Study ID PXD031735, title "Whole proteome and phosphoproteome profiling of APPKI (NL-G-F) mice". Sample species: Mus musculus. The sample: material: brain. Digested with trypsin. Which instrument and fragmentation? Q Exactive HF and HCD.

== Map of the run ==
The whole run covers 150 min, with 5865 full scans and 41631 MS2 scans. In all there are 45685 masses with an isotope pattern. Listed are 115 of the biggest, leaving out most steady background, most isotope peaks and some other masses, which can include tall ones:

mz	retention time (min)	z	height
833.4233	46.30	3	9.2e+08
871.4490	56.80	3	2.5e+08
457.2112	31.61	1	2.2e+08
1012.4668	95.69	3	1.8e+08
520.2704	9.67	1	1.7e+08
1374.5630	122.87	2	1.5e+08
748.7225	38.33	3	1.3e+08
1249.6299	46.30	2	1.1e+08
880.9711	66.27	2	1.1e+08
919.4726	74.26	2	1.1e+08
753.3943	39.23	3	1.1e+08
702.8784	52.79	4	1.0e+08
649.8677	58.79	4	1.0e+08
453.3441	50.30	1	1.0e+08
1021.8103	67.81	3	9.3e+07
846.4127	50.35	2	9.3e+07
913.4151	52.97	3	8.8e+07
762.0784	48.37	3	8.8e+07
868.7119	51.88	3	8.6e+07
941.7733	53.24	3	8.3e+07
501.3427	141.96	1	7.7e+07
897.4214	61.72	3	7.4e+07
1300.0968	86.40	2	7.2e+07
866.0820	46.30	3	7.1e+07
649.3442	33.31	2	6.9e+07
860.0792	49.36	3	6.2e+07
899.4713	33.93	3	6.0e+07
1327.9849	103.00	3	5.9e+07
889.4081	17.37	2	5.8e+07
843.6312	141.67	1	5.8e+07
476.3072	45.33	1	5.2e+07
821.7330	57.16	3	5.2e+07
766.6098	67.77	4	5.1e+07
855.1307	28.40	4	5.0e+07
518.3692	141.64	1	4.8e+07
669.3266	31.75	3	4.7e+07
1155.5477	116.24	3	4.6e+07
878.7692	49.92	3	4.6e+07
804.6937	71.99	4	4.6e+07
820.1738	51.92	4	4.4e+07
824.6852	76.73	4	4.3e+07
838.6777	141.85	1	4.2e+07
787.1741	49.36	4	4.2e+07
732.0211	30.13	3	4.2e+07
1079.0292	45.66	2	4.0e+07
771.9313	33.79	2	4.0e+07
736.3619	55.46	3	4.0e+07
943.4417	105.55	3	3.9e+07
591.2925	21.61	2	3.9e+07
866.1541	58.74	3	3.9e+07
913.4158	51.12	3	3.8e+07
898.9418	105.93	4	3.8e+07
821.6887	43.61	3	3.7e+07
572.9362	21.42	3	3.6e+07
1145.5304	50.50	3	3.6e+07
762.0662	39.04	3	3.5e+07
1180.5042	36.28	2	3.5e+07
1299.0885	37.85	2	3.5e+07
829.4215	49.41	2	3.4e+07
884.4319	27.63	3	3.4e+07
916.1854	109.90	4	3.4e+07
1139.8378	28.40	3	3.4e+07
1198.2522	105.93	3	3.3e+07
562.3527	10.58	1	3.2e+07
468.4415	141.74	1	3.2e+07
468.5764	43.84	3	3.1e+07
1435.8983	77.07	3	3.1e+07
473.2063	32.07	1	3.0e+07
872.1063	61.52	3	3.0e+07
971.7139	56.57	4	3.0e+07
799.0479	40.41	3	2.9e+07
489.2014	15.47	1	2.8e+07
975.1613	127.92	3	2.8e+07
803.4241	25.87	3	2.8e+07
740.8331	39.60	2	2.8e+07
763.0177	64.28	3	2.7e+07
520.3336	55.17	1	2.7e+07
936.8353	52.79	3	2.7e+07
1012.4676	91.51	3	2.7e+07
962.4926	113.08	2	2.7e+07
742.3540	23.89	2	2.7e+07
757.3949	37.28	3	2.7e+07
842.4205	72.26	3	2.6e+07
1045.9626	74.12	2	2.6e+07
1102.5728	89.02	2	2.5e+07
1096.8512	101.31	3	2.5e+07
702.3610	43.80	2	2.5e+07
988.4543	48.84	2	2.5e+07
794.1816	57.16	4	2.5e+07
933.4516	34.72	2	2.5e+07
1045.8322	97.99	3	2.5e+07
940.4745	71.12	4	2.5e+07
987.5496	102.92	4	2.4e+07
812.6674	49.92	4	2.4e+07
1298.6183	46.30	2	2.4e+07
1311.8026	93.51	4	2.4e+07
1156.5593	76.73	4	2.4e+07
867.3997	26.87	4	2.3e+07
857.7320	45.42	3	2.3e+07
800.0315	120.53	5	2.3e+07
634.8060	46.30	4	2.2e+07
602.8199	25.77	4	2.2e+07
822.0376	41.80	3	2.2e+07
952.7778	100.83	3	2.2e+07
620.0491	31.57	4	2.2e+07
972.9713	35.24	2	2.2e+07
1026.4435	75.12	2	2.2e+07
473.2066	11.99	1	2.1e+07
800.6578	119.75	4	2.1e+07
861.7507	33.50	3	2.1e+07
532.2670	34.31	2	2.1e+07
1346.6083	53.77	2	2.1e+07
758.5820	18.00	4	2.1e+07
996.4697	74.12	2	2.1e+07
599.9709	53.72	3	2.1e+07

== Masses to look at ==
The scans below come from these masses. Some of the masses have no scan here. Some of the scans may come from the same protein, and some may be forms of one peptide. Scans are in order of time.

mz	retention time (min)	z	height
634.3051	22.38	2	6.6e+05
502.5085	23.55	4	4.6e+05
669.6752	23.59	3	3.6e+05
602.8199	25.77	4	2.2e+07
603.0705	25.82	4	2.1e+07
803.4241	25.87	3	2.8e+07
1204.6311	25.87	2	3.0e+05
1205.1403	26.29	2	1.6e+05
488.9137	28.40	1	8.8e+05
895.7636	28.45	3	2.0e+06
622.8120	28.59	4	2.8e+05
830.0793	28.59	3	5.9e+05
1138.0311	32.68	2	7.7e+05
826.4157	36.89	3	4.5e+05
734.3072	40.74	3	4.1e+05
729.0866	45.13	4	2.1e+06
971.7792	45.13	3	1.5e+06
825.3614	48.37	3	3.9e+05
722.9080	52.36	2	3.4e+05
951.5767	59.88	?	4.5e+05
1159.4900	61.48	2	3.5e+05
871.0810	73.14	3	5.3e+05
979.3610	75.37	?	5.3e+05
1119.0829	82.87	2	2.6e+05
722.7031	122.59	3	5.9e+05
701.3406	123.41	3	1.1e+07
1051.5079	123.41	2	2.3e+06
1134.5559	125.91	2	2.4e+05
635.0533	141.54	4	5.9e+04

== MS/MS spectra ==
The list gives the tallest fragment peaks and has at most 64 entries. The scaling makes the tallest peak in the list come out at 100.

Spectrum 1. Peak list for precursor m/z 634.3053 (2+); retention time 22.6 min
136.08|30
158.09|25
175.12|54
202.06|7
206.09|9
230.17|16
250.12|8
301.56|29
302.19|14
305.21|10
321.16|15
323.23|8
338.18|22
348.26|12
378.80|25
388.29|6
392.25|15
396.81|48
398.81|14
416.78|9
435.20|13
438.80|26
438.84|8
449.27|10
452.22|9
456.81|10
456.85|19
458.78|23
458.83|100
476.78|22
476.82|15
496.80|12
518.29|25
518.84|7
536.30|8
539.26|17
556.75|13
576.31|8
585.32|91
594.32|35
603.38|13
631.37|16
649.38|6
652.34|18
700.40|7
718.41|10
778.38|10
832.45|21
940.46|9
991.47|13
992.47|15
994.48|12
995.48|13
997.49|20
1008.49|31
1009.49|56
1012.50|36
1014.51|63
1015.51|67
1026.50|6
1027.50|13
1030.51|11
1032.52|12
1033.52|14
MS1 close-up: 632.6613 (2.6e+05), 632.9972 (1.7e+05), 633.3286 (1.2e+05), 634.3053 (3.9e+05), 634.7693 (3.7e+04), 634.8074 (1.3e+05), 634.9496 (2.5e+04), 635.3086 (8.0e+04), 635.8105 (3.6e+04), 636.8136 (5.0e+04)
Proposed peptide: [TMTpro]-SGS[Phospho]ISNYR (0.80) / [TMTpro]-SGSIS[Phospho]NYR (0.20)
These differ only in where the modification sits.
Fragments explained for the first candidate:
136.08 → imm Y
158.09 → y1-NH3
175.12 → y1
305.21 → tag ion
321.16 → y2-NH3
338.18 → y2
392.25 → b1
435.20 → y3-NH3
449.27 → b2
452.22 → y3
518.29 → b3-H3PO4
539.26 → y4
585.32 → prec-H3PO4²⁺
631.37 → b4-H3PO4
652.34 → y5
718.41 → b5-H3PO4
778.38 → y7-H3PO4
832.45 → b6-H3PO4

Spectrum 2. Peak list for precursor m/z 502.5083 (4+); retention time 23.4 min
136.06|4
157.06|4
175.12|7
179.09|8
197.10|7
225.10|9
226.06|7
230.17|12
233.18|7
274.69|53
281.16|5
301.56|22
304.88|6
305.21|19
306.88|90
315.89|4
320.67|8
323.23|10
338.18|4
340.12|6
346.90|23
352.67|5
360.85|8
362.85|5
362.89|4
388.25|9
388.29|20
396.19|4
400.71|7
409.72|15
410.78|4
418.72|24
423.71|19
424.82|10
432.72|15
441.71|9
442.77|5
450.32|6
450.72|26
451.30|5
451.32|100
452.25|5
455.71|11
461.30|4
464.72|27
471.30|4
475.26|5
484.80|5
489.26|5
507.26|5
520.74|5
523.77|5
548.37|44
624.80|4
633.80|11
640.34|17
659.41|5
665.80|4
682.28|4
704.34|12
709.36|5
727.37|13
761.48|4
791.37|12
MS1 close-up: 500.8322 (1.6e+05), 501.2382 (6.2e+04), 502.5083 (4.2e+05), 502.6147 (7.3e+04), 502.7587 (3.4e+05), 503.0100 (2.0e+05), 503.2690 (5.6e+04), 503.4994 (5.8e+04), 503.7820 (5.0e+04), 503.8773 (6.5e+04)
Proposed peptide: [TMTpro]-M[Oxidation]HDSHLSSDEPK[TMTpro] (0.99)
Peaks accounted for:
274.69 → y2²⁺
305.21 → tag ion
338.18 → int SHL
340.12 → int HDS
352.67 → b3²⁺
396.19 → b4²⁺
451.32 → y1
452.25 → b1
455.71 → b5-H2O²⁺
464.72 → b5²⁺
548.37 → y2
640.34 → b3-CH4SO
659.41 → y3-H2O
665.80 → b9²⁺
704.34 → b3
727.37 → b4-CH4SO
791.37 → b4

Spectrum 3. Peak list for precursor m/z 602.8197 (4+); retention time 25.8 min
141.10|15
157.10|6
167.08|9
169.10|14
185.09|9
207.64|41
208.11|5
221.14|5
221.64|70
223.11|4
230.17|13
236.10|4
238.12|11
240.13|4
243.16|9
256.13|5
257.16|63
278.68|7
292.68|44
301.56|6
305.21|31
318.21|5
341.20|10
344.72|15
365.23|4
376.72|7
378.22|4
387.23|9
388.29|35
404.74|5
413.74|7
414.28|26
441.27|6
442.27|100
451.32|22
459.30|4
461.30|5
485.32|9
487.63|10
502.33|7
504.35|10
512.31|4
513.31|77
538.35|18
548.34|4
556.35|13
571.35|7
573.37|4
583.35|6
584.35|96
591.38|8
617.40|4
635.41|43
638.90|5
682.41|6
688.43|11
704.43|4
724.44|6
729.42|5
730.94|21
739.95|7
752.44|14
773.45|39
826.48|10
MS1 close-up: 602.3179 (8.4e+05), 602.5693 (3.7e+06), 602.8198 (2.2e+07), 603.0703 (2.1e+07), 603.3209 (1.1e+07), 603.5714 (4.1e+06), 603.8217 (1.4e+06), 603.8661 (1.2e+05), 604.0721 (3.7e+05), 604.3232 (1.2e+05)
Proposed peptide: [TMTpro]-HAAPAPSAK[TMTpro]S[Phospho]S[Phospho]PSK[TMTpro] (0.60) / [TMTpro]-HAAPAPS[Phospho]AK[TMTpro]SS[Phospho]PSK[TMTpro] (0.35)
These differ only in where the modification sits.
Fragments explained for the first candidate:
141.10 → int AP-CO
157.10 → int PS-CO
167.08 → int PS-H2O
169.10 → int AP
185.09 → int PS
221.64 → b1²⁺
238.12 → int APS-H2O
240.13 → int AAP
256.13 → int APS
257.16 → b2²⁺
292.68 → b3²⁺
305.21 → tag ion
318.21 → y3²⁺
341.20 → b4²⁺
376.72 → b5²⁺
414.28 → a1
442.27 → b1
451.32 → y1
485.32 → a2
504.35 → int AK[TMTpro]
513.31 → b2
538.35 → y2
556.35 → a3
573.37 → int SAK[TMTpro]-H2O
584.35 → b3
591.38 → int SAK[TMTpro]
617.40 → y3-H2O
635.41 → y3
688.43 → int PSAK[TMTpro]
704.43 → y4-H3PO4
724.44 → a5
752.44 → b5

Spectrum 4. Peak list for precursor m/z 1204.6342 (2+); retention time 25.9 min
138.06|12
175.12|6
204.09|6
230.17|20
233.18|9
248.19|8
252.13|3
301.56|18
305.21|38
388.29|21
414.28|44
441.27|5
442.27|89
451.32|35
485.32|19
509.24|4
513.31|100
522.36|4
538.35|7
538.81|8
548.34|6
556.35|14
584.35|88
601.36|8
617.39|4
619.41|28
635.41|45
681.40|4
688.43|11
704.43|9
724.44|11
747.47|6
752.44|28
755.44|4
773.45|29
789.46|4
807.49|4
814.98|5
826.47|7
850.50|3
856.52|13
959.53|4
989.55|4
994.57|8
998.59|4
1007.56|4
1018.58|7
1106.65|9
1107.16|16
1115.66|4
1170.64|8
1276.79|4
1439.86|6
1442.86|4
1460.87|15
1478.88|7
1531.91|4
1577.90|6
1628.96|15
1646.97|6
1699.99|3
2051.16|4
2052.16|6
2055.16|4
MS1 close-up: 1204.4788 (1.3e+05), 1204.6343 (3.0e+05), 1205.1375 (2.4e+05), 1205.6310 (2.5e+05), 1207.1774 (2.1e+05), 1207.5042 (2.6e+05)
Proposed peptide: [TMTpro]-HAAPAPSAK[TMTpro]S[Phospho]S[Phospho]PSK[TMTpro] (0.98)
Peaks accounted for:
305.21 → tag ion
414.28 → a1
442.27 → b1
451.32 → y1
485.32 → a2
513.31 → b2
538.35 → y2
556.35 → a3
584.35 → b3
617.39 → y3-H2O
635.41 → y3
681.40 → b4
688.43 → int PSAK[TMTpro]
704.43 → y4-H3PO4
724.44 → a5
752.44 → b5
856.52 → int PAPSAK[TMTpro]
989.55 → b8-H2O
1007.56 → b8
1439.86 → b9

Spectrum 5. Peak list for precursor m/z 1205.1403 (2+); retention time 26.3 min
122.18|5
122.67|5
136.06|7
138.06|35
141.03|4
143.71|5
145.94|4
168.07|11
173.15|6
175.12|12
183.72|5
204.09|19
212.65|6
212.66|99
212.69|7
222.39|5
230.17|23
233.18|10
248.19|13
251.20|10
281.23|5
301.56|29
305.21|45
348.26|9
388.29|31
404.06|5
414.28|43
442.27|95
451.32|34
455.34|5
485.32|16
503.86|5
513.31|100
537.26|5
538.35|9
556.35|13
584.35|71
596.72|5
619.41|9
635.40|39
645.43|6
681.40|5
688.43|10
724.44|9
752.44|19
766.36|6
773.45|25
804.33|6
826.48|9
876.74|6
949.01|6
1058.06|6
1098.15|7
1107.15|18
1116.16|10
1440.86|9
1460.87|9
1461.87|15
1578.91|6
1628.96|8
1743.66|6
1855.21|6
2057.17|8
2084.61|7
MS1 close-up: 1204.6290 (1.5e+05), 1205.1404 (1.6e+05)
Proposed peptide: [TMTpro]-HAAPAPS[Phospho]AK[TMTpro]SS[Phospho]PSK[TMTpro] as its M+1 isotope (0.45) / [TMTpro]-HAAPAPSAK[TMTpro]S[Phospho]S[Phospho]PSK[TMTpro] as its M+1 isotope (0.20) / [TMTpro]-HAAPAPS[Phospho]AK[TMTpro]S[Phospho]SPSK[TMTpro] as its M+1 isotope (0.10)
These differ only in where the modification sits.
Fragments explained for the first candidate:
305.21 → tag ion
414.28 → a1
442.27 → b1
451.32 → y1
485.32 → a2
513.31 → b2
538.35 → y2
556.35 → a3
584.35 → b3
635.40 → y3
681.40 → b4
724.44 → a5
752.44 → b5

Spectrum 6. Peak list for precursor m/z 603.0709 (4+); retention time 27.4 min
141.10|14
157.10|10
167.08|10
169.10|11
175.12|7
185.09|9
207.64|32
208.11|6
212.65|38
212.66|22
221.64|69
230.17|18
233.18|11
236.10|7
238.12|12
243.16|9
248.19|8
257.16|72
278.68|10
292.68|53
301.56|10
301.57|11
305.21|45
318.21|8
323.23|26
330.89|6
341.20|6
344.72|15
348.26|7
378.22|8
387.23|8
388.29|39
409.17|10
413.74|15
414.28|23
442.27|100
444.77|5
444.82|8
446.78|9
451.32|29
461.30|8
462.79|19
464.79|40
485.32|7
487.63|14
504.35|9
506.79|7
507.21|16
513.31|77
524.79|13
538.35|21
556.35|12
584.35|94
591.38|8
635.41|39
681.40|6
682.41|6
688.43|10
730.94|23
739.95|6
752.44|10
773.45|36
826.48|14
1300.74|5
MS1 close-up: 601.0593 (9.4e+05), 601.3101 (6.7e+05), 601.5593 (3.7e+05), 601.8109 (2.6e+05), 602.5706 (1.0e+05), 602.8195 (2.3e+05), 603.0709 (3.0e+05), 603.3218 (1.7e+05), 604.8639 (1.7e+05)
Proposed peptide: [TMTpro]-HAAPAPSAK[TMTpro]S[Phospho]S[Phospho]PSK[TMTpro] as its M+1 isotope (0.40) / [TMTpro]-HAAPAPS[Phospho]AK[TMTpro]SS[Phospho]PSK[TMTpro] as its M+1 isotope (0.40) / [TMTpro]-HAAPAPS[Phospho]AK[TMTpro]S[Phospho]SPSK[TMTpro] as its M+1 isotope (0.10)
These differ only in where the modification sits.
Fragments explained for the first candidate:
141.10 → int AP-CO
157.10 → int PS-CO
167.08 → int PS-H2O
169.10 → int AP
185.09 → int PS
221.64 → b1²⁺
257.16 → b2²⁺
292.68 → b3²⁺
305.21 → tag ion
318.21 → y3²⁺
341.20 → b4²⁺
414.28 → a1
442.27 → b1
451.32 → y1
485.32 → a2
504.35 → int AK[TMTpro]
513.31 → b2
538.35 → y2
556.35 → a3
584.35 → b3
591.38 → int SAK[TMTpro]
635.41 → y3
681.40 → b4
688.43 → int PSAK[TMTpro]
752.44 → b5

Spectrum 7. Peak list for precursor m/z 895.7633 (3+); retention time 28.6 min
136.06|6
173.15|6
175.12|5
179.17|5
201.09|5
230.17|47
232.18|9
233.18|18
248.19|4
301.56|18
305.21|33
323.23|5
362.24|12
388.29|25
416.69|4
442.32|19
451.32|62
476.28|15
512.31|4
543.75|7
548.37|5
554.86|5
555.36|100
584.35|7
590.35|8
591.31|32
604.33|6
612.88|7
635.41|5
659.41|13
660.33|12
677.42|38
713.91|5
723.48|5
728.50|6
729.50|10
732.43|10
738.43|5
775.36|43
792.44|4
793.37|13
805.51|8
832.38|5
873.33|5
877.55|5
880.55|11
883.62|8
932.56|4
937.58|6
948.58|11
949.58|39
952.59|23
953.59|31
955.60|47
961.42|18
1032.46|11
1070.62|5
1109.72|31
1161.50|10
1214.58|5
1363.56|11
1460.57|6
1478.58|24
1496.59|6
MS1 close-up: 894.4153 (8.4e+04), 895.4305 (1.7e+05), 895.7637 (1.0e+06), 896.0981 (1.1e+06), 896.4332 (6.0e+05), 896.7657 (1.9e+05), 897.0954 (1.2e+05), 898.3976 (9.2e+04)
Proposed peptide: [TMTpro]-GNDS[Phospho]DGEAESDDPEK[TMTpro]K[TMTpro] (0.99)
Peaks accounted for:
201.09 → int EA
305.21 → tag ion
362.24 → b1
442.32 → y2²⁺
451.32 → y1
476.28 → b2
555.36 → y4²⁺
591.31 → b3
612.88 → y5²⁺
659.41 → int PEK[TMTpro]
660.33 → b4-H3PO4
713.91 → y7²⁺
775.36 → b5-H3PO4
832.38 → b6-H3PO4
873.33 → b5
883.62 → y2
961.42 → b7-H3PO4
1032.46 → b8-H3PO4
1109.72 → y4
1161.50 → b9-H3PO4
1363.56 → b11-H3PO4
1478.58 → b12-H3PO4

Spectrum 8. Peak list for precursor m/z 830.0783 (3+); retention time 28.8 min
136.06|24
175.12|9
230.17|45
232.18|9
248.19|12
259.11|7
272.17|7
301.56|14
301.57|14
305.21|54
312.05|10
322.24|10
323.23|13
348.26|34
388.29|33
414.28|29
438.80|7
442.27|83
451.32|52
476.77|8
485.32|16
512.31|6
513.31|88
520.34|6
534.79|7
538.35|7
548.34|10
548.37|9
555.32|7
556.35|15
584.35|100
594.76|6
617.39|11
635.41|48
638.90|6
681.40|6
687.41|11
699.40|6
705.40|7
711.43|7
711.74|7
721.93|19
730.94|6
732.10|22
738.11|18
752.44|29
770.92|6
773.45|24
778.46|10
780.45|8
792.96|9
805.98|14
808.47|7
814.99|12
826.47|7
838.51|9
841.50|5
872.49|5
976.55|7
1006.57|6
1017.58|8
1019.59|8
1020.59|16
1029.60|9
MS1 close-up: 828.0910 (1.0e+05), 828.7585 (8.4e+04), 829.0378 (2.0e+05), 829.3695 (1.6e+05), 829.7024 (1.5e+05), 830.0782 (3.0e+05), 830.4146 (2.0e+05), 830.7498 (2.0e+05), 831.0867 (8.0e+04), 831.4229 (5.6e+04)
Relative to scan 4, this peptide measures about 79.96 Da heavier. Recurring here: that scan's b1, b2, b3, b4, b5, y1, y2 and y3.
Proposed peptide: [TMTpro]-HAAPAPS[Phospho]AK[TMTpro]S[Phospho]S[Phospho]PSK[TMTpro] (0.95)
Peaks accounted for:
305.21 → tag ion
414.28 → a1
442.27 → b1
451.32 → y1
485.32 → a2
513.31 → b2
520.34 → y2-H2O
538.35 → y2
556.35 → a3
584.35 → b3
617.39 → y3-H2O
635.41 → y3
681.40 → b4
711.43 → b9-H3PO4²⁺
752.44 → b5

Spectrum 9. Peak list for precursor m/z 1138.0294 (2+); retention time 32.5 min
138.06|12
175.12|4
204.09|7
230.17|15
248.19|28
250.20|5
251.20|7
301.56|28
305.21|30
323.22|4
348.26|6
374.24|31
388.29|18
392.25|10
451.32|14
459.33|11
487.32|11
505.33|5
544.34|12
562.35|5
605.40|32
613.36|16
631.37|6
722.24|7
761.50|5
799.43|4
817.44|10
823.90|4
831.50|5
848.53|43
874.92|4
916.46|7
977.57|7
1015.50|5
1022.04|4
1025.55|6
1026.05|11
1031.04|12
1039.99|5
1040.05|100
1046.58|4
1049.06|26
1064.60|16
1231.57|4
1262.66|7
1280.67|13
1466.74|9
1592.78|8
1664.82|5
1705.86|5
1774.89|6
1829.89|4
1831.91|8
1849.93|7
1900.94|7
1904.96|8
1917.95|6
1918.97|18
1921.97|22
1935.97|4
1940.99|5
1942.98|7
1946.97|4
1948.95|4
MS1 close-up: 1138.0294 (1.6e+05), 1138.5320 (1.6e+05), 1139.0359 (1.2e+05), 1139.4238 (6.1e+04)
Proposed peptide: [TMTpro]-SLGS[Phospho]GES[Phospho]ESESRPGK[TMTpro] (0.60) / [TMTpro]-S[Phospho]LGSGES[Phospho]ESESRPGK[TMTpro] (0.25) / [TMTpro]-SLGS[Phospho]GESES[Phospho]ESRPGK[TMTpro] (0.05)
These differ only in where the modification sits.
Fragments explained for the first candidate:
305.21 → tag ion
392.25 → b1
451.32 → y1
487.32 → b2-H2O
505.33 → b2
544.34 → b3-H2O
562.35 → b3
605.40 → y3
631.37 → b4-H3PO4
761.50 → y4
817.44 → b6-H3PO4
831.50 → y5-NH3
848.53 → y5
977.57 → y6
1046.58 → y7-H2O
1064.60 → y7
1262.66 → y9-H3PO4

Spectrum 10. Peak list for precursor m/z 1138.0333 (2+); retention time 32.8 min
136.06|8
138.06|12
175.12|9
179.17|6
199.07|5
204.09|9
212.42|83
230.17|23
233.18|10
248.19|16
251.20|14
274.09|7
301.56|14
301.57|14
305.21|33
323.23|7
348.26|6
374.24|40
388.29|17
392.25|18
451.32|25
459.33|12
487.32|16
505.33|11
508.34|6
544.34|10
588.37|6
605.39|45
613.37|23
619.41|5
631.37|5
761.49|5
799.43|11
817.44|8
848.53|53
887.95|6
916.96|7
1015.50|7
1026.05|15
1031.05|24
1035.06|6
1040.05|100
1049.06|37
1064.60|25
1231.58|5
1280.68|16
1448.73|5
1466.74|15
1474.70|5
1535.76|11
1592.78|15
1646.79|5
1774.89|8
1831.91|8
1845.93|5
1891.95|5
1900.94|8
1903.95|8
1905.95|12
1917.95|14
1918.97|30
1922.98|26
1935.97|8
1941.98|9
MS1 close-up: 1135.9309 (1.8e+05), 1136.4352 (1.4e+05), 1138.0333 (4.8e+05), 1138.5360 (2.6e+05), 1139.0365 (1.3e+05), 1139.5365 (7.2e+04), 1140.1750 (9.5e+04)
Proposed peptide: [TMTpro]-S[Phospho]LGSGES[Phospho]ESESRPGK[TMTpro] (0.55) / [TMTpro]-S[Phospho]LGS[Phospho]GESESESRPGK[TMTpro] (0.35)
These differ only in where the modification sits.
Fragments explained for the first candidate:
305.21 → tag ion
451.32 → y1
487.32 → b2-H3PO4
508.34 → y2
544.34 → b3-H3PO4
588.37 → y3-NH3
605.39 → y3
631.37 → b4-H3PO4
761.49 → y4
817.44 → b6-H3PO4
848.53 → y5
1064.60 → y7
1448.73 → y11-H3PO4
1535.76 → y12-H3PO4
1592.78 → y13-H3PO4

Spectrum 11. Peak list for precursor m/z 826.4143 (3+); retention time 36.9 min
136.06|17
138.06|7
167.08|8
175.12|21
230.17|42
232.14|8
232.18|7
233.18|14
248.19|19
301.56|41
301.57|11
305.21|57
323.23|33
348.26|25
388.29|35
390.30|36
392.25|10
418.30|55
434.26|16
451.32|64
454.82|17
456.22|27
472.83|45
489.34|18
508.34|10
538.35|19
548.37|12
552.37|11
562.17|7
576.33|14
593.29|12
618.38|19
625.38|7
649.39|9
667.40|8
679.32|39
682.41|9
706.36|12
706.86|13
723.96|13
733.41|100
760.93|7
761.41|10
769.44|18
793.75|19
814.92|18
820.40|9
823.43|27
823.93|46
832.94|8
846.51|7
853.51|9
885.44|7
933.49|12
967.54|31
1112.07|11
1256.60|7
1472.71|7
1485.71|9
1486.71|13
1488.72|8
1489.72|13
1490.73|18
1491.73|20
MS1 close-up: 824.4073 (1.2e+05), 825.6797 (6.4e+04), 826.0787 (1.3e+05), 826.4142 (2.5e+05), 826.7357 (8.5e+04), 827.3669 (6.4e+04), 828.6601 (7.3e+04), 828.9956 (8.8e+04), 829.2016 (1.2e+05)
Proposed peptide: [TMTpro]-IAEDPSRDGPS[Phospho]PTSGSSK[TMTpro] as its M+1 isotope (0.75) / [TMTpro]-IAEDPS[Phospho]RDGPSPTSGSSK[TMTpro] as its M+1 isotope (0.25)
These differ only in where the modification sits.
Fragments explained for the first candidate:
305.21 → tag ion
390.30 → a1
418.30 → b1
451.32 → y1
456.22 → int DPSR
489.34 → b2
538.35 → y2
618.38 → b3
625.38 → y3
682.41 → y4
706.36 → b11-H3PO4²⁺
706.86 → b11-H3PO4²⁺ iso1
733.41 → b4
769.44 → y5
820.40 → prec-NH3³⁺
823.43 → y14-H3PO4²⁺
823.93 → y14-H3PO4²⁺ iso1
967.54 → y7

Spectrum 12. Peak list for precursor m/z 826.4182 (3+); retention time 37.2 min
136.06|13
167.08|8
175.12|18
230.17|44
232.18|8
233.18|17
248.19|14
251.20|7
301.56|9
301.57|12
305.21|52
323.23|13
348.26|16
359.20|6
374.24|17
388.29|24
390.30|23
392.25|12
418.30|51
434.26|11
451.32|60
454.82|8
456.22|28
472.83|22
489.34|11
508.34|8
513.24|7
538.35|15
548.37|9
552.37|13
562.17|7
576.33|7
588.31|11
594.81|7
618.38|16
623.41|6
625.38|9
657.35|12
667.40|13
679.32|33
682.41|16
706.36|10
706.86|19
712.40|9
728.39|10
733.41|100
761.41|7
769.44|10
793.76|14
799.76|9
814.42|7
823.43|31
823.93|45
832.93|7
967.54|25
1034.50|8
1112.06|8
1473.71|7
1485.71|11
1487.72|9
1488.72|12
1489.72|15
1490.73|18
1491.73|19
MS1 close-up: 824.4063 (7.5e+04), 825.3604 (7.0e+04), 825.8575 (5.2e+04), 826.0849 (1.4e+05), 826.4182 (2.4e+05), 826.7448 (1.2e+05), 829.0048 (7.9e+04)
Proposed peptide: [TMTpro]-IAEDPSRDGPS[Phospho]PTSGSSK[TMTpro] as its M+1 isotope (0.95)
Peaks accounted for:
305.21 → tag ion
390.30 → a1
418.30 → b1
451.32 → y1
456.22 → int DPSR
489.34 → b2
513.24 → int PSRDG
538.35 → y2
594.81 → b8²⁺
618.38 → b3
625.38 → y3
682.41 → y4
706.36 → b11-H3PO4²⁺
706.86 → b11-H3PO4²⁺ iso1
733.41 → b4
769.44 → y5
823.43 → y14-H3PO4²⁺
823.93 → y14-H3PO4²⁺ iso1
967.54 → y7

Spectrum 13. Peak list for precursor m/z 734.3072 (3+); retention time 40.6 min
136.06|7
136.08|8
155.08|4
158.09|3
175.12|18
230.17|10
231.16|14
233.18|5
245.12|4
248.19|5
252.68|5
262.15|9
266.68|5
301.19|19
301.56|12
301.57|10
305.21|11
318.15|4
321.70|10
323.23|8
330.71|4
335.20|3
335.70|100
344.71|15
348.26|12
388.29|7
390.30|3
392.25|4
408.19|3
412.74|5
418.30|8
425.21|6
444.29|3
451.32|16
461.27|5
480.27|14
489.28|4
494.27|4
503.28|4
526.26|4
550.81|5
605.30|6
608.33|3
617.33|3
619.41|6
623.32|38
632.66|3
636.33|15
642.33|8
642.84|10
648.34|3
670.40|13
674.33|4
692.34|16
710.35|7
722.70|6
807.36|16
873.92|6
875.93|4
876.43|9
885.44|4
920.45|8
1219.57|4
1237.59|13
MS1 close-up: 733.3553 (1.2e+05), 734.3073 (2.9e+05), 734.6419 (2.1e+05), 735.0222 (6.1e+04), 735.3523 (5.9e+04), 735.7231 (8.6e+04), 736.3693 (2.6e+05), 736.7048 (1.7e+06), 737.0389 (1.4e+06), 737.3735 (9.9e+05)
Proposed peptide: [TMTpro]-RAS[Phospho]S[Phospho]PGYIDS[Phospho]PTYSR (0.80) / [TMTpro]-RAS[Phospho]SPGY[Phospho]IDS[Phospho]PTYSR (0.15)
These differ only in where the modification sits.
Fragments explained for the first candidate:
136.08 → imm Y
158.09 → y1-NH3
175.12 → y1
231.16 → b1²⁺
245.12 → y2-NH3
262.15 → y2
266.68 → b2²⁺
301.19 → b3-H3PO4²⁺
305.21 → tag ion
318.15 → int PGY
408.19 → y3-NH3
425.21 → y3
526.26 → y4
605.30 → y5-H2O
623.32 → y5
692.34 → y6-H3PO4
807.36 → y7-H3PO4
920.45 → y8-H3PO4
1237.59 → y11-H3PO4

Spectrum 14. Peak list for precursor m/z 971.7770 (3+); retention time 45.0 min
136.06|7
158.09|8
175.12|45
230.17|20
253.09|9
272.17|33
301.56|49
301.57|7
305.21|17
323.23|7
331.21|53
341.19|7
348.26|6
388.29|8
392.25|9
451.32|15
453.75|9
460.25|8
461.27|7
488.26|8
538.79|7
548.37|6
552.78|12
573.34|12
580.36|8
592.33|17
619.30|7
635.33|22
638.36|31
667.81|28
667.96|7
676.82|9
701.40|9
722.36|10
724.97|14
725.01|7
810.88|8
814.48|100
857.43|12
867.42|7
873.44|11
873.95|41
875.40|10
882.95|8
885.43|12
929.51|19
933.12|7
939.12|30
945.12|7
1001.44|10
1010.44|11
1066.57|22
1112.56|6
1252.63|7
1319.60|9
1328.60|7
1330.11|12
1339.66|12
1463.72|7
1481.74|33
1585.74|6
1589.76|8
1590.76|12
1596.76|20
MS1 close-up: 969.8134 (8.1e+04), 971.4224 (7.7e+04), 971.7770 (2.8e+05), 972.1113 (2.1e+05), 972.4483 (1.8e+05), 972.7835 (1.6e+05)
Proposed peptide: [TMTpro]-TGESARS[Phospho]EDDAASGEHDIQIEGVR (0.85) / [TMTpro]-TGES[Phospho]ARSEDDAASGEHDIQIEGVR (0.10)
These differ only in where the modification sits.
Fragments explained for the first candidate:
158.09 → y1-NH3
175.12 → y1
253.09 → int HD
305.21 → tag ion
331.21 → y3
453.75 → b6²⁺
460.25 → y4
488.26 → b7-H3PO4²⁺
552.78 → b8-H3PO4²⁺
573.34 → y5
592.33 → b3
667.81 → b10-H3PO4²⁺
701.40 → y6
810.88 → b14-H3PO4²⁺
814.48 → y7
875.40 → b15-H3PO4²⁺
929.51 → y8
939.12 → prec-H3PO4³⁺
1001.44 → b17-H3PO4²⁺
1066.57 → y9
1252.63 → y11
1339.66 → y12
1463.72 → y14-H2O
1481.74 → y14
1596.76 → y15

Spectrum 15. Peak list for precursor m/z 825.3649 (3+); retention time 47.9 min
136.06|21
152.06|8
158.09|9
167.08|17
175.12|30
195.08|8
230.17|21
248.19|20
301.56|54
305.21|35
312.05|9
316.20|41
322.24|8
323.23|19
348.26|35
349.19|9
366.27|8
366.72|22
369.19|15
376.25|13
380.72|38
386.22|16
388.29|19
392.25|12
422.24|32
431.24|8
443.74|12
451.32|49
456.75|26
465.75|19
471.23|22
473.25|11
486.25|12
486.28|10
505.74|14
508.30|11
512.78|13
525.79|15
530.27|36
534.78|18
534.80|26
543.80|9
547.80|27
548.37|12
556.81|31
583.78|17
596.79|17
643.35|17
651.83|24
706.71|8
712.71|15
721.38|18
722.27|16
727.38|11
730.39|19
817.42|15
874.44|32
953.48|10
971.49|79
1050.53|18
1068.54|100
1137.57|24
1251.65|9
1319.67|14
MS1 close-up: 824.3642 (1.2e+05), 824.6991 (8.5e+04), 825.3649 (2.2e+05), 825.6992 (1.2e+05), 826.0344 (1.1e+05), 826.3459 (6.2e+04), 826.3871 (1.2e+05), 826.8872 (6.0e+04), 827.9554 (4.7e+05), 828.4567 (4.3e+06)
Proposed peptide: [TMTpro]-RTS[Phospho]ETS[Phospho]IS[Phospho]PPGSSIGSPNR (0.45) / [TMTpro]-RTS[Phospho]ET[Phospho]SIS[Phospho]PPGSSIGSPNR (0.40) / [TMTpro]-RT[Phospho]SETS[Phospho]IS[Phospho]PPGSSIGSPNR (0.05) / [TMTpro]-RT[Phospho]SET[Phospho]SIS[Phospho]PPGSSIGSPNR (0.05)
These differ only in where the modification sits.
Fragments explained for the first candidate:
158.09 → y1-NH3
175.12 → y1
305.21 → tag ion
316.20 → b3-H3PO4²⁺
369.19 → y3-NH3
380.72 → b4-H3PO4²⁺
386.22 → y3
431.24 → b5-H3PO4²⁺
471.23 → b5-H2O²⁺
473.25 → y4
486.25 → y10²⁺
530.27 → y5
534.78 → y11²⁺
643.35 → y6
730.39 → y7
817.42 → y8
874.44 → y9
953.48 → y10-H2O
971.49 → y10
1050.53 → y11-H2O
1068.54 → y11
1137.57 → y12-H3PO4

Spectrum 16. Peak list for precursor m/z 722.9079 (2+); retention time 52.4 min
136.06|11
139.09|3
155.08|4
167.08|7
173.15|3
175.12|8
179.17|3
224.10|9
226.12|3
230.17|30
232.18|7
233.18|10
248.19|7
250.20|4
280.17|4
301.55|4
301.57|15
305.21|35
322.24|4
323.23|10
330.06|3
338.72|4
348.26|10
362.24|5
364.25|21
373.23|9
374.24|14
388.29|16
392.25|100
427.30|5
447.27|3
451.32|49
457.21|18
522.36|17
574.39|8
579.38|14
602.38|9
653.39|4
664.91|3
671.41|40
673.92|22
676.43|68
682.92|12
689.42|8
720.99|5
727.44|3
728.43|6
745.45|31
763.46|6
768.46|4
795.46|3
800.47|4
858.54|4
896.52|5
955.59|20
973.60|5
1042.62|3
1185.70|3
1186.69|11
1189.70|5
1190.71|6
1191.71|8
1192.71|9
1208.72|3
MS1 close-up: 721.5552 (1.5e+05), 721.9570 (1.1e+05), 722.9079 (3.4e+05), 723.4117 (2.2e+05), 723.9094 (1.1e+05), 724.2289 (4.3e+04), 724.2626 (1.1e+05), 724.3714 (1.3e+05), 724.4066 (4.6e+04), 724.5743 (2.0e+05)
Proposed peptide: [TMTpro]-SPLS[Phospho]PGAK[TMTpro] (0.99)
Peaks accounted for:
155.08 → int PG
226.12 → int PGA
305.21 → tag ion
338.72 → y4²⁺
364.25 → a1
373.23 → y5-H3PO4²⁺
392.25 → b1
451.32 → y1
522.36 → y2
574.39 → a3
579.38 → y3
602.38 → b3
671.41 → b4-H3PO4
673.92 → prec-H3PO4²⁺
676.43 → y4
745.45 → y5-H3PO4
768.46 → b5-H3PO4
858.54 → y6-H3PO4
896.52 → b7-H3PO4
955.59 → y7-H3PO4

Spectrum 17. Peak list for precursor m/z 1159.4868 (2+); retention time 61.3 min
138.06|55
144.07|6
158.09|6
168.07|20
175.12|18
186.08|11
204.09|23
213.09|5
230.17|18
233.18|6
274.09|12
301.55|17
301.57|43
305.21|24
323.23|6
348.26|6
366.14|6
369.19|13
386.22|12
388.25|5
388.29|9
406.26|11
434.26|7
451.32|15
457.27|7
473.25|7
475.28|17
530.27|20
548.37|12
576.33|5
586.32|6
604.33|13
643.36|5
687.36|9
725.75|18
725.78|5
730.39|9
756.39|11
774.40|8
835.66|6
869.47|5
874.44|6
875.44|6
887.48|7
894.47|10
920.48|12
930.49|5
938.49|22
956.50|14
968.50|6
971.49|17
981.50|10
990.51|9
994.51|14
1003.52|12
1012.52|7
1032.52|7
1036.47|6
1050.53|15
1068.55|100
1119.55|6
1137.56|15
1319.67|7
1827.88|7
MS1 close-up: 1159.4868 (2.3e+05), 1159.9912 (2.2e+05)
Proposed peptide: [TMTpro]-TS[Phospho]ET[Phospho]SIS[Phospho]PPGSSIGSPNR (0.55) / [TMTpro]-TS[Phospho]ETS[Phospho]IS[Phospho]PPGSSIGSPNR (0.40)
These differ only in where the modification sits.
Fragments explained for the first candidate:
158.09 → y1-NH3
175.12 → y1
305.21 → tag ion
369.19 → y3-NH3
386.22 → y3
406.26 → b1
473.25 → y4
475.28 → b2-H3PO4
530.27 → y5
604.33 → b3-H3PO4
643.36 → y6
730.39 → y7
874.44 → y9
875.44 → y9 iso1
971.49 → y10
1050.53 → y11-H2O
1068.55 → y11
1137.56 → y12-H3PO4

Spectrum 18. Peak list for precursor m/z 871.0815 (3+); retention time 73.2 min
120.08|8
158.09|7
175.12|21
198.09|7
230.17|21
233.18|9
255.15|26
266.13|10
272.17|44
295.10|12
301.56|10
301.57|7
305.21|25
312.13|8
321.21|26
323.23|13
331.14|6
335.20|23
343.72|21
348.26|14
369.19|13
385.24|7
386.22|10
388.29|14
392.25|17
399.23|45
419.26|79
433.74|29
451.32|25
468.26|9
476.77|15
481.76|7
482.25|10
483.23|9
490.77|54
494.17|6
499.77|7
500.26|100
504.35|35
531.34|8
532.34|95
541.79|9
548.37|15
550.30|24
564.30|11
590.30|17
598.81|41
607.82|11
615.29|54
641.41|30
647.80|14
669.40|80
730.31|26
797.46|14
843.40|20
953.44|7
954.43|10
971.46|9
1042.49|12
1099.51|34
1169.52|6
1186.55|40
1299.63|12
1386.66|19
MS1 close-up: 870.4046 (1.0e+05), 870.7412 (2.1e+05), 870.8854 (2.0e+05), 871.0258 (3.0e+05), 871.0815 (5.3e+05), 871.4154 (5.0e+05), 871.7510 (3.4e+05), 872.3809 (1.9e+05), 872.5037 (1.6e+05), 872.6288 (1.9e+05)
Proposed peptide: [TMTpro]-NLHQS[Phospho]NFSLSGAQIDDNNPR (0.99)
Peaks accounted for:
120.08 → imm F
158.09 → y1-NH3
175.12 → y1
255.15 → y2-NH3
266.13 → int HQ
272.17 → y2
305.21 → tag ion
335.20 → b3²⁺
369.19 → y3-NH3
386.22 → y3
399.23 → b4²⁺
419.26 → b1
433.74 → b5-H3PO4²⁺
483.23 → y4-NH3
490.77 → b6-H3PO4²⁺
500.26 → y4
504.35 → a2
532.34 → b2
564.30 → b7-H3PO4²⁺
607.82 → b8-H3PO4²⁺
615.29 → y5
641.41 → a3
647.80 → b8-H2O²⁺
669.40 → b3
730.31 → y6
797.46 → b4
843.40 → y7
953.44 → y8-H2O
954.43 → y8-NH3
971.46 → y8
1042.49 → y9
1099.51 → y10
1169.52 → y11-NH3
1186.55 → y11
1299.63 → y12
1386.66 → y13

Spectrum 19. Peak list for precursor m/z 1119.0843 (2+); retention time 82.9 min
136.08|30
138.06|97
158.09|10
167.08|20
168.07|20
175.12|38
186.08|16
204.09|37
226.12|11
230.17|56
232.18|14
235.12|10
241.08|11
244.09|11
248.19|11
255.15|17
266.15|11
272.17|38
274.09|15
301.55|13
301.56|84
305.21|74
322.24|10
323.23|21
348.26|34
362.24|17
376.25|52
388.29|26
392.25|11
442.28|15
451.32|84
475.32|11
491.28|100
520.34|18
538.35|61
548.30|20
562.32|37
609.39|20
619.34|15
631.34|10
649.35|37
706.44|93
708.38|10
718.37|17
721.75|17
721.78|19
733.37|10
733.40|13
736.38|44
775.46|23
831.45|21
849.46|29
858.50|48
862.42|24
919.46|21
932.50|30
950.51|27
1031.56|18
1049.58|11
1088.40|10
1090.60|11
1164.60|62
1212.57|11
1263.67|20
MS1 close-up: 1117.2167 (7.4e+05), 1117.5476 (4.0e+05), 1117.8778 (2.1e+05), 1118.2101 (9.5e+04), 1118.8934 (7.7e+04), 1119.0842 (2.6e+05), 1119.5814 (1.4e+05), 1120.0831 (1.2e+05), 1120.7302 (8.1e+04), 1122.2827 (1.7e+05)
Proposed peptide: [TMTpro]-ADASSLTVDVTS[Phospho]PASK[TMTpro] (0.98)
Peaks accounted for:
305.21 → tag ion
348.26 → a1
376.25 → b1
451.32 → y1
491.28 → b2
520.34 → y2-H2O
538.35 → y2
562.32 → b3
609.39 → y3
631.34 → b4-H2O
649.35 → b4
706.44 → y4
708.38 → a5
718.37 → b5-H2O
736.38 → b5
775.46 → y5-H3PO4
831.45 → b6-H2O
849.46 → b6
932.50 → b7-H2O
950.51 → b7
1031.56 → b8-H2O
1049.58 → b8
1090.60 → y8-H3PO4
1164.60 → b9
1263.67 → b10

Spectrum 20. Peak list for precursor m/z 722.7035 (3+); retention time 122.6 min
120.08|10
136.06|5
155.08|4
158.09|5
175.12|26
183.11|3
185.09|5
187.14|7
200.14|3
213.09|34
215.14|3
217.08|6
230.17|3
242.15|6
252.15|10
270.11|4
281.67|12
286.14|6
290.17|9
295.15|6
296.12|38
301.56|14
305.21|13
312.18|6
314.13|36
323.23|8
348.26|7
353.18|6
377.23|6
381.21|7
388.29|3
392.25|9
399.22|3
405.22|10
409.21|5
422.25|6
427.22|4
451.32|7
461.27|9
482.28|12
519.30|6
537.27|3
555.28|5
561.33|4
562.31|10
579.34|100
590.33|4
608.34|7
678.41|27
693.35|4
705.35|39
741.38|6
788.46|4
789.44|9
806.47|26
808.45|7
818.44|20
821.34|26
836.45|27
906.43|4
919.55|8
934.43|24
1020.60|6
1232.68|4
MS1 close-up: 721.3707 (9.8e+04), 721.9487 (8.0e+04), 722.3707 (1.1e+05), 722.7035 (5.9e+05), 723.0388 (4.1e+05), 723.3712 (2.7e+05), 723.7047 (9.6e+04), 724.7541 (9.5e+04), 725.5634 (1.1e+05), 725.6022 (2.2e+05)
Proposed peptide: [TMTpro]-SS[Phospho]FDLPDTLQVPGLHR (0.95)
Peaks accounted for:
120.08 → imm F
155.08 → int PG
158.09 → y1-NH3
175.12 → y1
185.09 → int PD-CO
187.14 → int TL-CO
213.09 → int PD
215.14 → int TL
217.08 → int DT
242.15 → int LQ
290.17 → y5²⁺
295.15 → y2-NH3
296.12 → int PDT-H2O
305.21 → tag ion
312.18 → y2
314.13 → int PDT
392.25 → b1
405.22 → int PGLH
427.22 → int LPDT
461.27 → b2-H3PO4
482.28 → y4
555.28 → int PDTLQ
562.31 → y5-NH3
579.34 → y5
608.34 → b3-H3PO4
678.41 → y6
789.44 → y7-NH3
806.47 → y7
821.34 → b4
836.45 → b5-H3PO4
906.43 → a5
919.55 → y8
934.43 → b5
1020.60 → y9
1232.68 → y11

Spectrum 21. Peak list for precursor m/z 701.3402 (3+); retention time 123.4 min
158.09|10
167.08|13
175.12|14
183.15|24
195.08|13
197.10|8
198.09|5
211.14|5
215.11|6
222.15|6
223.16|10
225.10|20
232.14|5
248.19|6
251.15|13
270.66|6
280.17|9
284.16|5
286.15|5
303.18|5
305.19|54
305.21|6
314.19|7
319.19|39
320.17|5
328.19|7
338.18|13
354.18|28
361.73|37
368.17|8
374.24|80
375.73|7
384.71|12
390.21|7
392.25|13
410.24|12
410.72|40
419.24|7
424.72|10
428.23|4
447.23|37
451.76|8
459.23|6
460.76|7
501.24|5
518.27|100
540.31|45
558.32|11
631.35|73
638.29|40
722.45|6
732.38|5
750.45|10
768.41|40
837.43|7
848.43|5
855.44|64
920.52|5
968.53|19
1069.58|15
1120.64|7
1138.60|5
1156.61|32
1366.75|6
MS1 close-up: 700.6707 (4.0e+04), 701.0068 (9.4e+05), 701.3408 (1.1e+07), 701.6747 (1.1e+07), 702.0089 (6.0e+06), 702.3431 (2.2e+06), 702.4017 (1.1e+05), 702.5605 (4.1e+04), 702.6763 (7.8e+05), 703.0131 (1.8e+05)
Proposed peptide: [TMTpro]-S[Phospho]PS[Phospho]PISTLSHLAGSAGR (0.99)
Peaks accounted for:
158.09 → y1-NH3
175.12 → y1
183.15 → int PI-CO
197.10 → int SH-CO
211.14 → int PI
215.11 → y2-NH3
223.16 → int HL-CO
225.10 → int SH
232.14 → y2
251.15 → int HL
286.15 → y3-NH3
303.18 → y3
305.21 → tag ion
320.17 → int LSH-H2O
338.18 → int LSH
384.71 → y8²⁺
390.21 → y4
428.23 → y9²⁺
447.23 → y5
501.24 → y6-NH3
518.27 → y6
631.35 → y7
638.29 → b3-H3PO4
768.41 → y8
837.43 → y9-H2O
848.43 → b5-H3PO4
855.44 → y9
968.53 → y10
1069.58 → y11
1138.60 → y12-H2O
1156.61 → y12
1366.75 → y14

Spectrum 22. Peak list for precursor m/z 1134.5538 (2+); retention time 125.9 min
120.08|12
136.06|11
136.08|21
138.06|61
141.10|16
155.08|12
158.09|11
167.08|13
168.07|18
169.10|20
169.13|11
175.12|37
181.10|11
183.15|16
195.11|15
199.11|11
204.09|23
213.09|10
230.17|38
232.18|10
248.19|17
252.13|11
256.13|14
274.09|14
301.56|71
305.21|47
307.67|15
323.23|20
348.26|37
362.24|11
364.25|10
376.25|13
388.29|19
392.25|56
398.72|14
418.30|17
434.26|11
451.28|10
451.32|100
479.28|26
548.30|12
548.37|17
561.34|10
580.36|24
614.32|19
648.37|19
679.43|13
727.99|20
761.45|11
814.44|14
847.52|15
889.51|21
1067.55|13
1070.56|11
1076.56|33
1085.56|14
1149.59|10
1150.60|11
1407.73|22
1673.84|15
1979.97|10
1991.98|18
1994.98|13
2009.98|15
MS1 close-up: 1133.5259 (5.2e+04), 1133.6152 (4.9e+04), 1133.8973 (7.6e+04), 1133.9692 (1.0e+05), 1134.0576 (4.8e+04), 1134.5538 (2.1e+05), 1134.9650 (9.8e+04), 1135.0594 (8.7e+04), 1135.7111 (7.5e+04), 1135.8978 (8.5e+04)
Proposed peptide: [TMTpro]-SSS[Phospho]SQGSLMEQISSVVTR as its M+1 isotope (0.60) / [TMTpro]-SSSS[Phospho]QGSLMEQISSVVTR as its M+1 isotope (0.25) / [TMTpro]-SSSSQGS[Phospho]LMEQISSVVTR as its M+1 isotope (0.10)
These differ only in where the modification sits.
Fragments explained for the first candidate:
158.09 → y1-NH3
175.12 → y1
305.21 → tag ion
364.25 → a1
392.25 → b1
451.28 → a2
479.28 → b2
548.30 → b3-H3PO4
561.34 → y5
648.37 → y6
761.45 → y7
889.51 → y8
1149.59 → y10
1150.60 → y10 iso1

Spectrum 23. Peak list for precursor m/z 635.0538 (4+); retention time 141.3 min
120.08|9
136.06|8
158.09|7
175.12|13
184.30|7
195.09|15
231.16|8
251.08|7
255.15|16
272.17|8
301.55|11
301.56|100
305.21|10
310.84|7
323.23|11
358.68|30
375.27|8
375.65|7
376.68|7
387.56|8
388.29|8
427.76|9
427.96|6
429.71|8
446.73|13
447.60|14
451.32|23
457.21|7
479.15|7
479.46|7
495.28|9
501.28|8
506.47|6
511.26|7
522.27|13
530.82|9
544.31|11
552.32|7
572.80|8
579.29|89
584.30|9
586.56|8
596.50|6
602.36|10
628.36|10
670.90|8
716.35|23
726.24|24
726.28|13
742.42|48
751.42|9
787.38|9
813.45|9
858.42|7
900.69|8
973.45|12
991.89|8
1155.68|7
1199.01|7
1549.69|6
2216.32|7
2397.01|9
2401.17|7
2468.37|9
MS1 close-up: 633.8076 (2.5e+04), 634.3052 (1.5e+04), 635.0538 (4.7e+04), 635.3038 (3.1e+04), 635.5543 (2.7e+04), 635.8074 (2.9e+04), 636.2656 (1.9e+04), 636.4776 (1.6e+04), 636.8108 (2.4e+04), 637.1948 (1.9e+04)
Proposed peptide: [TMTpro]-RISQTS[Phospho]QVS[Phospho]IDAAHGYSPR (0.30) / [TMTpro]-RISQT[Phospho]S[Phospho]QVSIDAAHGYSPR (0.20) / [TMTpro]-RISQT[Phospho]SQVS[Phospho]IDAAHGYSPR (0.15) / [TMTpro]-RIS[Phospho]QTS[Phospho]QVSIDAAHGYSPR (0.15)
These differ only in where the modification sits.
Fragments explained for the first candidate:
158.09 → y1-NH3
175.12 → y1
231.16 → b1²⁺
255.15 → y2-NH3
272.17 → y2
305.21 → tag ion
358.68 → y6²⁺
429.71 → y8²⁺
522.27 → y4
544.31 → b7-H3PO4²⁺
579.29 → y5
584.30 → b7-H2O²⁺
716.35 → y6
787.38 → y7
858.42 → y8
973.45 → y9
1549.69 → y14-H3PO4

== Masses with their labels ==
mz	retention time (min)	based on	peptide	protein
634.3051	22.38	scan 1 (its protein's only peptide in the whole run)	[TMTpro]-SGS[Phospho]ISNYR (site uncertain)	Prkaa1 (rests on one peptide)
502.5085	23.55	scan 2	[TMTpro]-M[Oxidation]HDSHLSSDEPK[TMTpro]	Slc1a2
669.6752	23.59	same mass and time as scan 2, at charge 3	[TMTpro]-M[Oxidation]HDSHLSSDEPK[TMTpro]	Slc1a2
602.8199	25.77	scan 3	[TMTpro]-HAAPAPSAK[TMTpro]S[Phospho]S[Phospho]PSK[TMTpro] (site uncertain)	Crmp1
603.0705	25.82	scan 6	[TMTpro]-HAAPAPSAK[TMTpro]S[Phospho]S[Phospho]PSK[TMTpro] as its M+1 isotope (site uncertain)	Crmp1
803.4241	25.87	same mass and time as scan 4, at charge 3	[TMTpro]-HAAPAPSAK[TMTpro]S[Phospho]S[Phospho]PSK[TMTpro]	Crmp1
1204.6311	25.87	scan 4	[TMTpro]-HAAPAPSAK[TMTpro]S[Phospho]S[Phospho]PSK[TMTpro]	Crmp1
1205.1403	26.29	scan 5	[TMTpro]-HAAPAPS[Phospho]AK[TMTpro]SS[Phospho]PSK[TMTpro] as its M+1 isotope (only a guess)	Crmp1, if the peptide is right
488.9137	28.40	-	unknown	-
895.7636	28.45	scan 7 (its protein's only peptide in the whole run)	[TMTpro]-GNDS[Phospho]DGEAESDDPEK[TMTpro]K[TMTpro]	Vps4b (rests on one peptide)
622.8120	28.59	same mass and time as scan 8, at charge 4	[TMTpro]-HAAPAPS[Phospho]AK[TMTpro]S[Phospho]S[Phospho]PSK[TMTpro]	Crmp1
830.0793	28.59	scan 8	[TMTpro]-HAAPAPS[Phospho]AK[TMTpro]S[Phospho]S[Phospho]PSK[TMTpro]	Crmp1
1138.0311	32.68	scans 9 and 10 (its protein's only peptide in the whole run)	[TMTpro]-SLGS[Phospho]GES[Phospho]ESESRPGK[TMTpro] (site uncertain)	Rgs14 (rests on one peptide)
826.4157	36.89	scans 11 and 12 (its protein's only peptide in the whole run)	[TMTpro]-IAEDPSRDGPS[Phospho]PTSGSSK[TMTpro] as its M+1 isotope	Ryr2 (rests on one peptide)
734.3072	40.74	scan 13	[TMTpro]-RAS[Phospho]S[Phospho]PGYIDS[Phospho]PTYSR (site uncertain)	Ablim3
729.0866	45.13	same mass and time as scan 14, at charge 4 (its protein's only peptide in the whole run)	[TMTpro]-TGESARS[Phospho]EDDAASGEHDIQIEGVR (site uncertain)	Svop (rests on one peptide)
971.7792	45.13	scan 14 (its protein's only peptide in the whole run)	[TMTpro]-TGESARS[Phospho]EDDAASGEHDIQIEGVR (site uncertain)	Svop (rests on one peptide)
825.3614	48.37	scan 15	[TMTpro]-RTS[Phospho]ETS[Phospho]IS[Phospho]PPGSSIGSPNR (site uncertain)	Ablim3
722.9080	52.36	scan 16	[TMTpro]-SPLS[Phospho]PGAK[TMTpro]	Epb41l4b
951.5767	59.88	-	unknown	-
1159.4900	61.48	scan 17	[TMTpro]-TS[Phospho]ET[Phospho]SIS[Phospho]PPGSSIGSPNR (site uncertain)	Ablim3
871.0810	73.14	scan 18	[TMTpro]-NLHQS[Phospho]NFSLSGAQIDDNNPR	Crmp1
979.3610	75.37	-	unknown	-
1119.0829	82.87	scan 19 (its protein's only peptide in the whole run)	[TMTpro]-ADASSLTVDVTS[Phospho]PASK[TMTpro]	Gorasp2 (rests on one peptide)
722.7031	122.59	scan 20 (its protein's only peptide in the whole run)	[TMTpro]-SS[Phospho]FDLPDTLQVPGLHR	Cacna1g (rests on one peptide)
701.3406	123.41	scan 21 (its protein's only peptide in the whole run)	[TMTpro]-S[Phospho]PS[Phospho]PISTLSHLAGSAGR	Grm5 (rests on one peptide)
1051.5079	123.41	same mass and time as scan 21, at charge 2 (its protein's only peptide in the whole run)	[TMTpro]-S[Phospho]PS[Phospho]PISTLSHLAGSAGR	Grm5 (rests on one peptide)
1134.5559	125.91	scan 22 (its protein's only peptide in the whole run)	[TMTpro]-SSS[Phospho]SQGSLMEQISSVVTR as its M+1 isotope (site uncertain)	Grm5 (rests on one peptide)
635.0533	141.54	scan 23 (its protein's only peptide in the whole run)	[TMTpro]-RISQTS[Phospho]QVS[Phospho]IDAAHGYSPR (only a guess)	Ryr2, if the peptide is right (rests on one peptide)

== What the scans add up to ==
- Scans 3, 4, 6, 8 and 18: 2 peptides of Dihydropyrimidinase-related protein 1 (Crmp1, P97427). These scans cover residues 512-525 and 533-552 of its 572 residues. Scan 5 may belong here too.
- Scans 13, 15 and 17: 3 peptides of Actin-binding LIM protein 3 (Ablim3, Q69ZX8). These scans cover residues 275-293 and 370-384 of its 682 residues.
- Scans 21 and 22: 2 peptides of Metabotropic glutamate receptor 5 (Grm5, Q3UVX5). These scans cover residues 1014-1030 and 1046-1063 of its 1203 residues.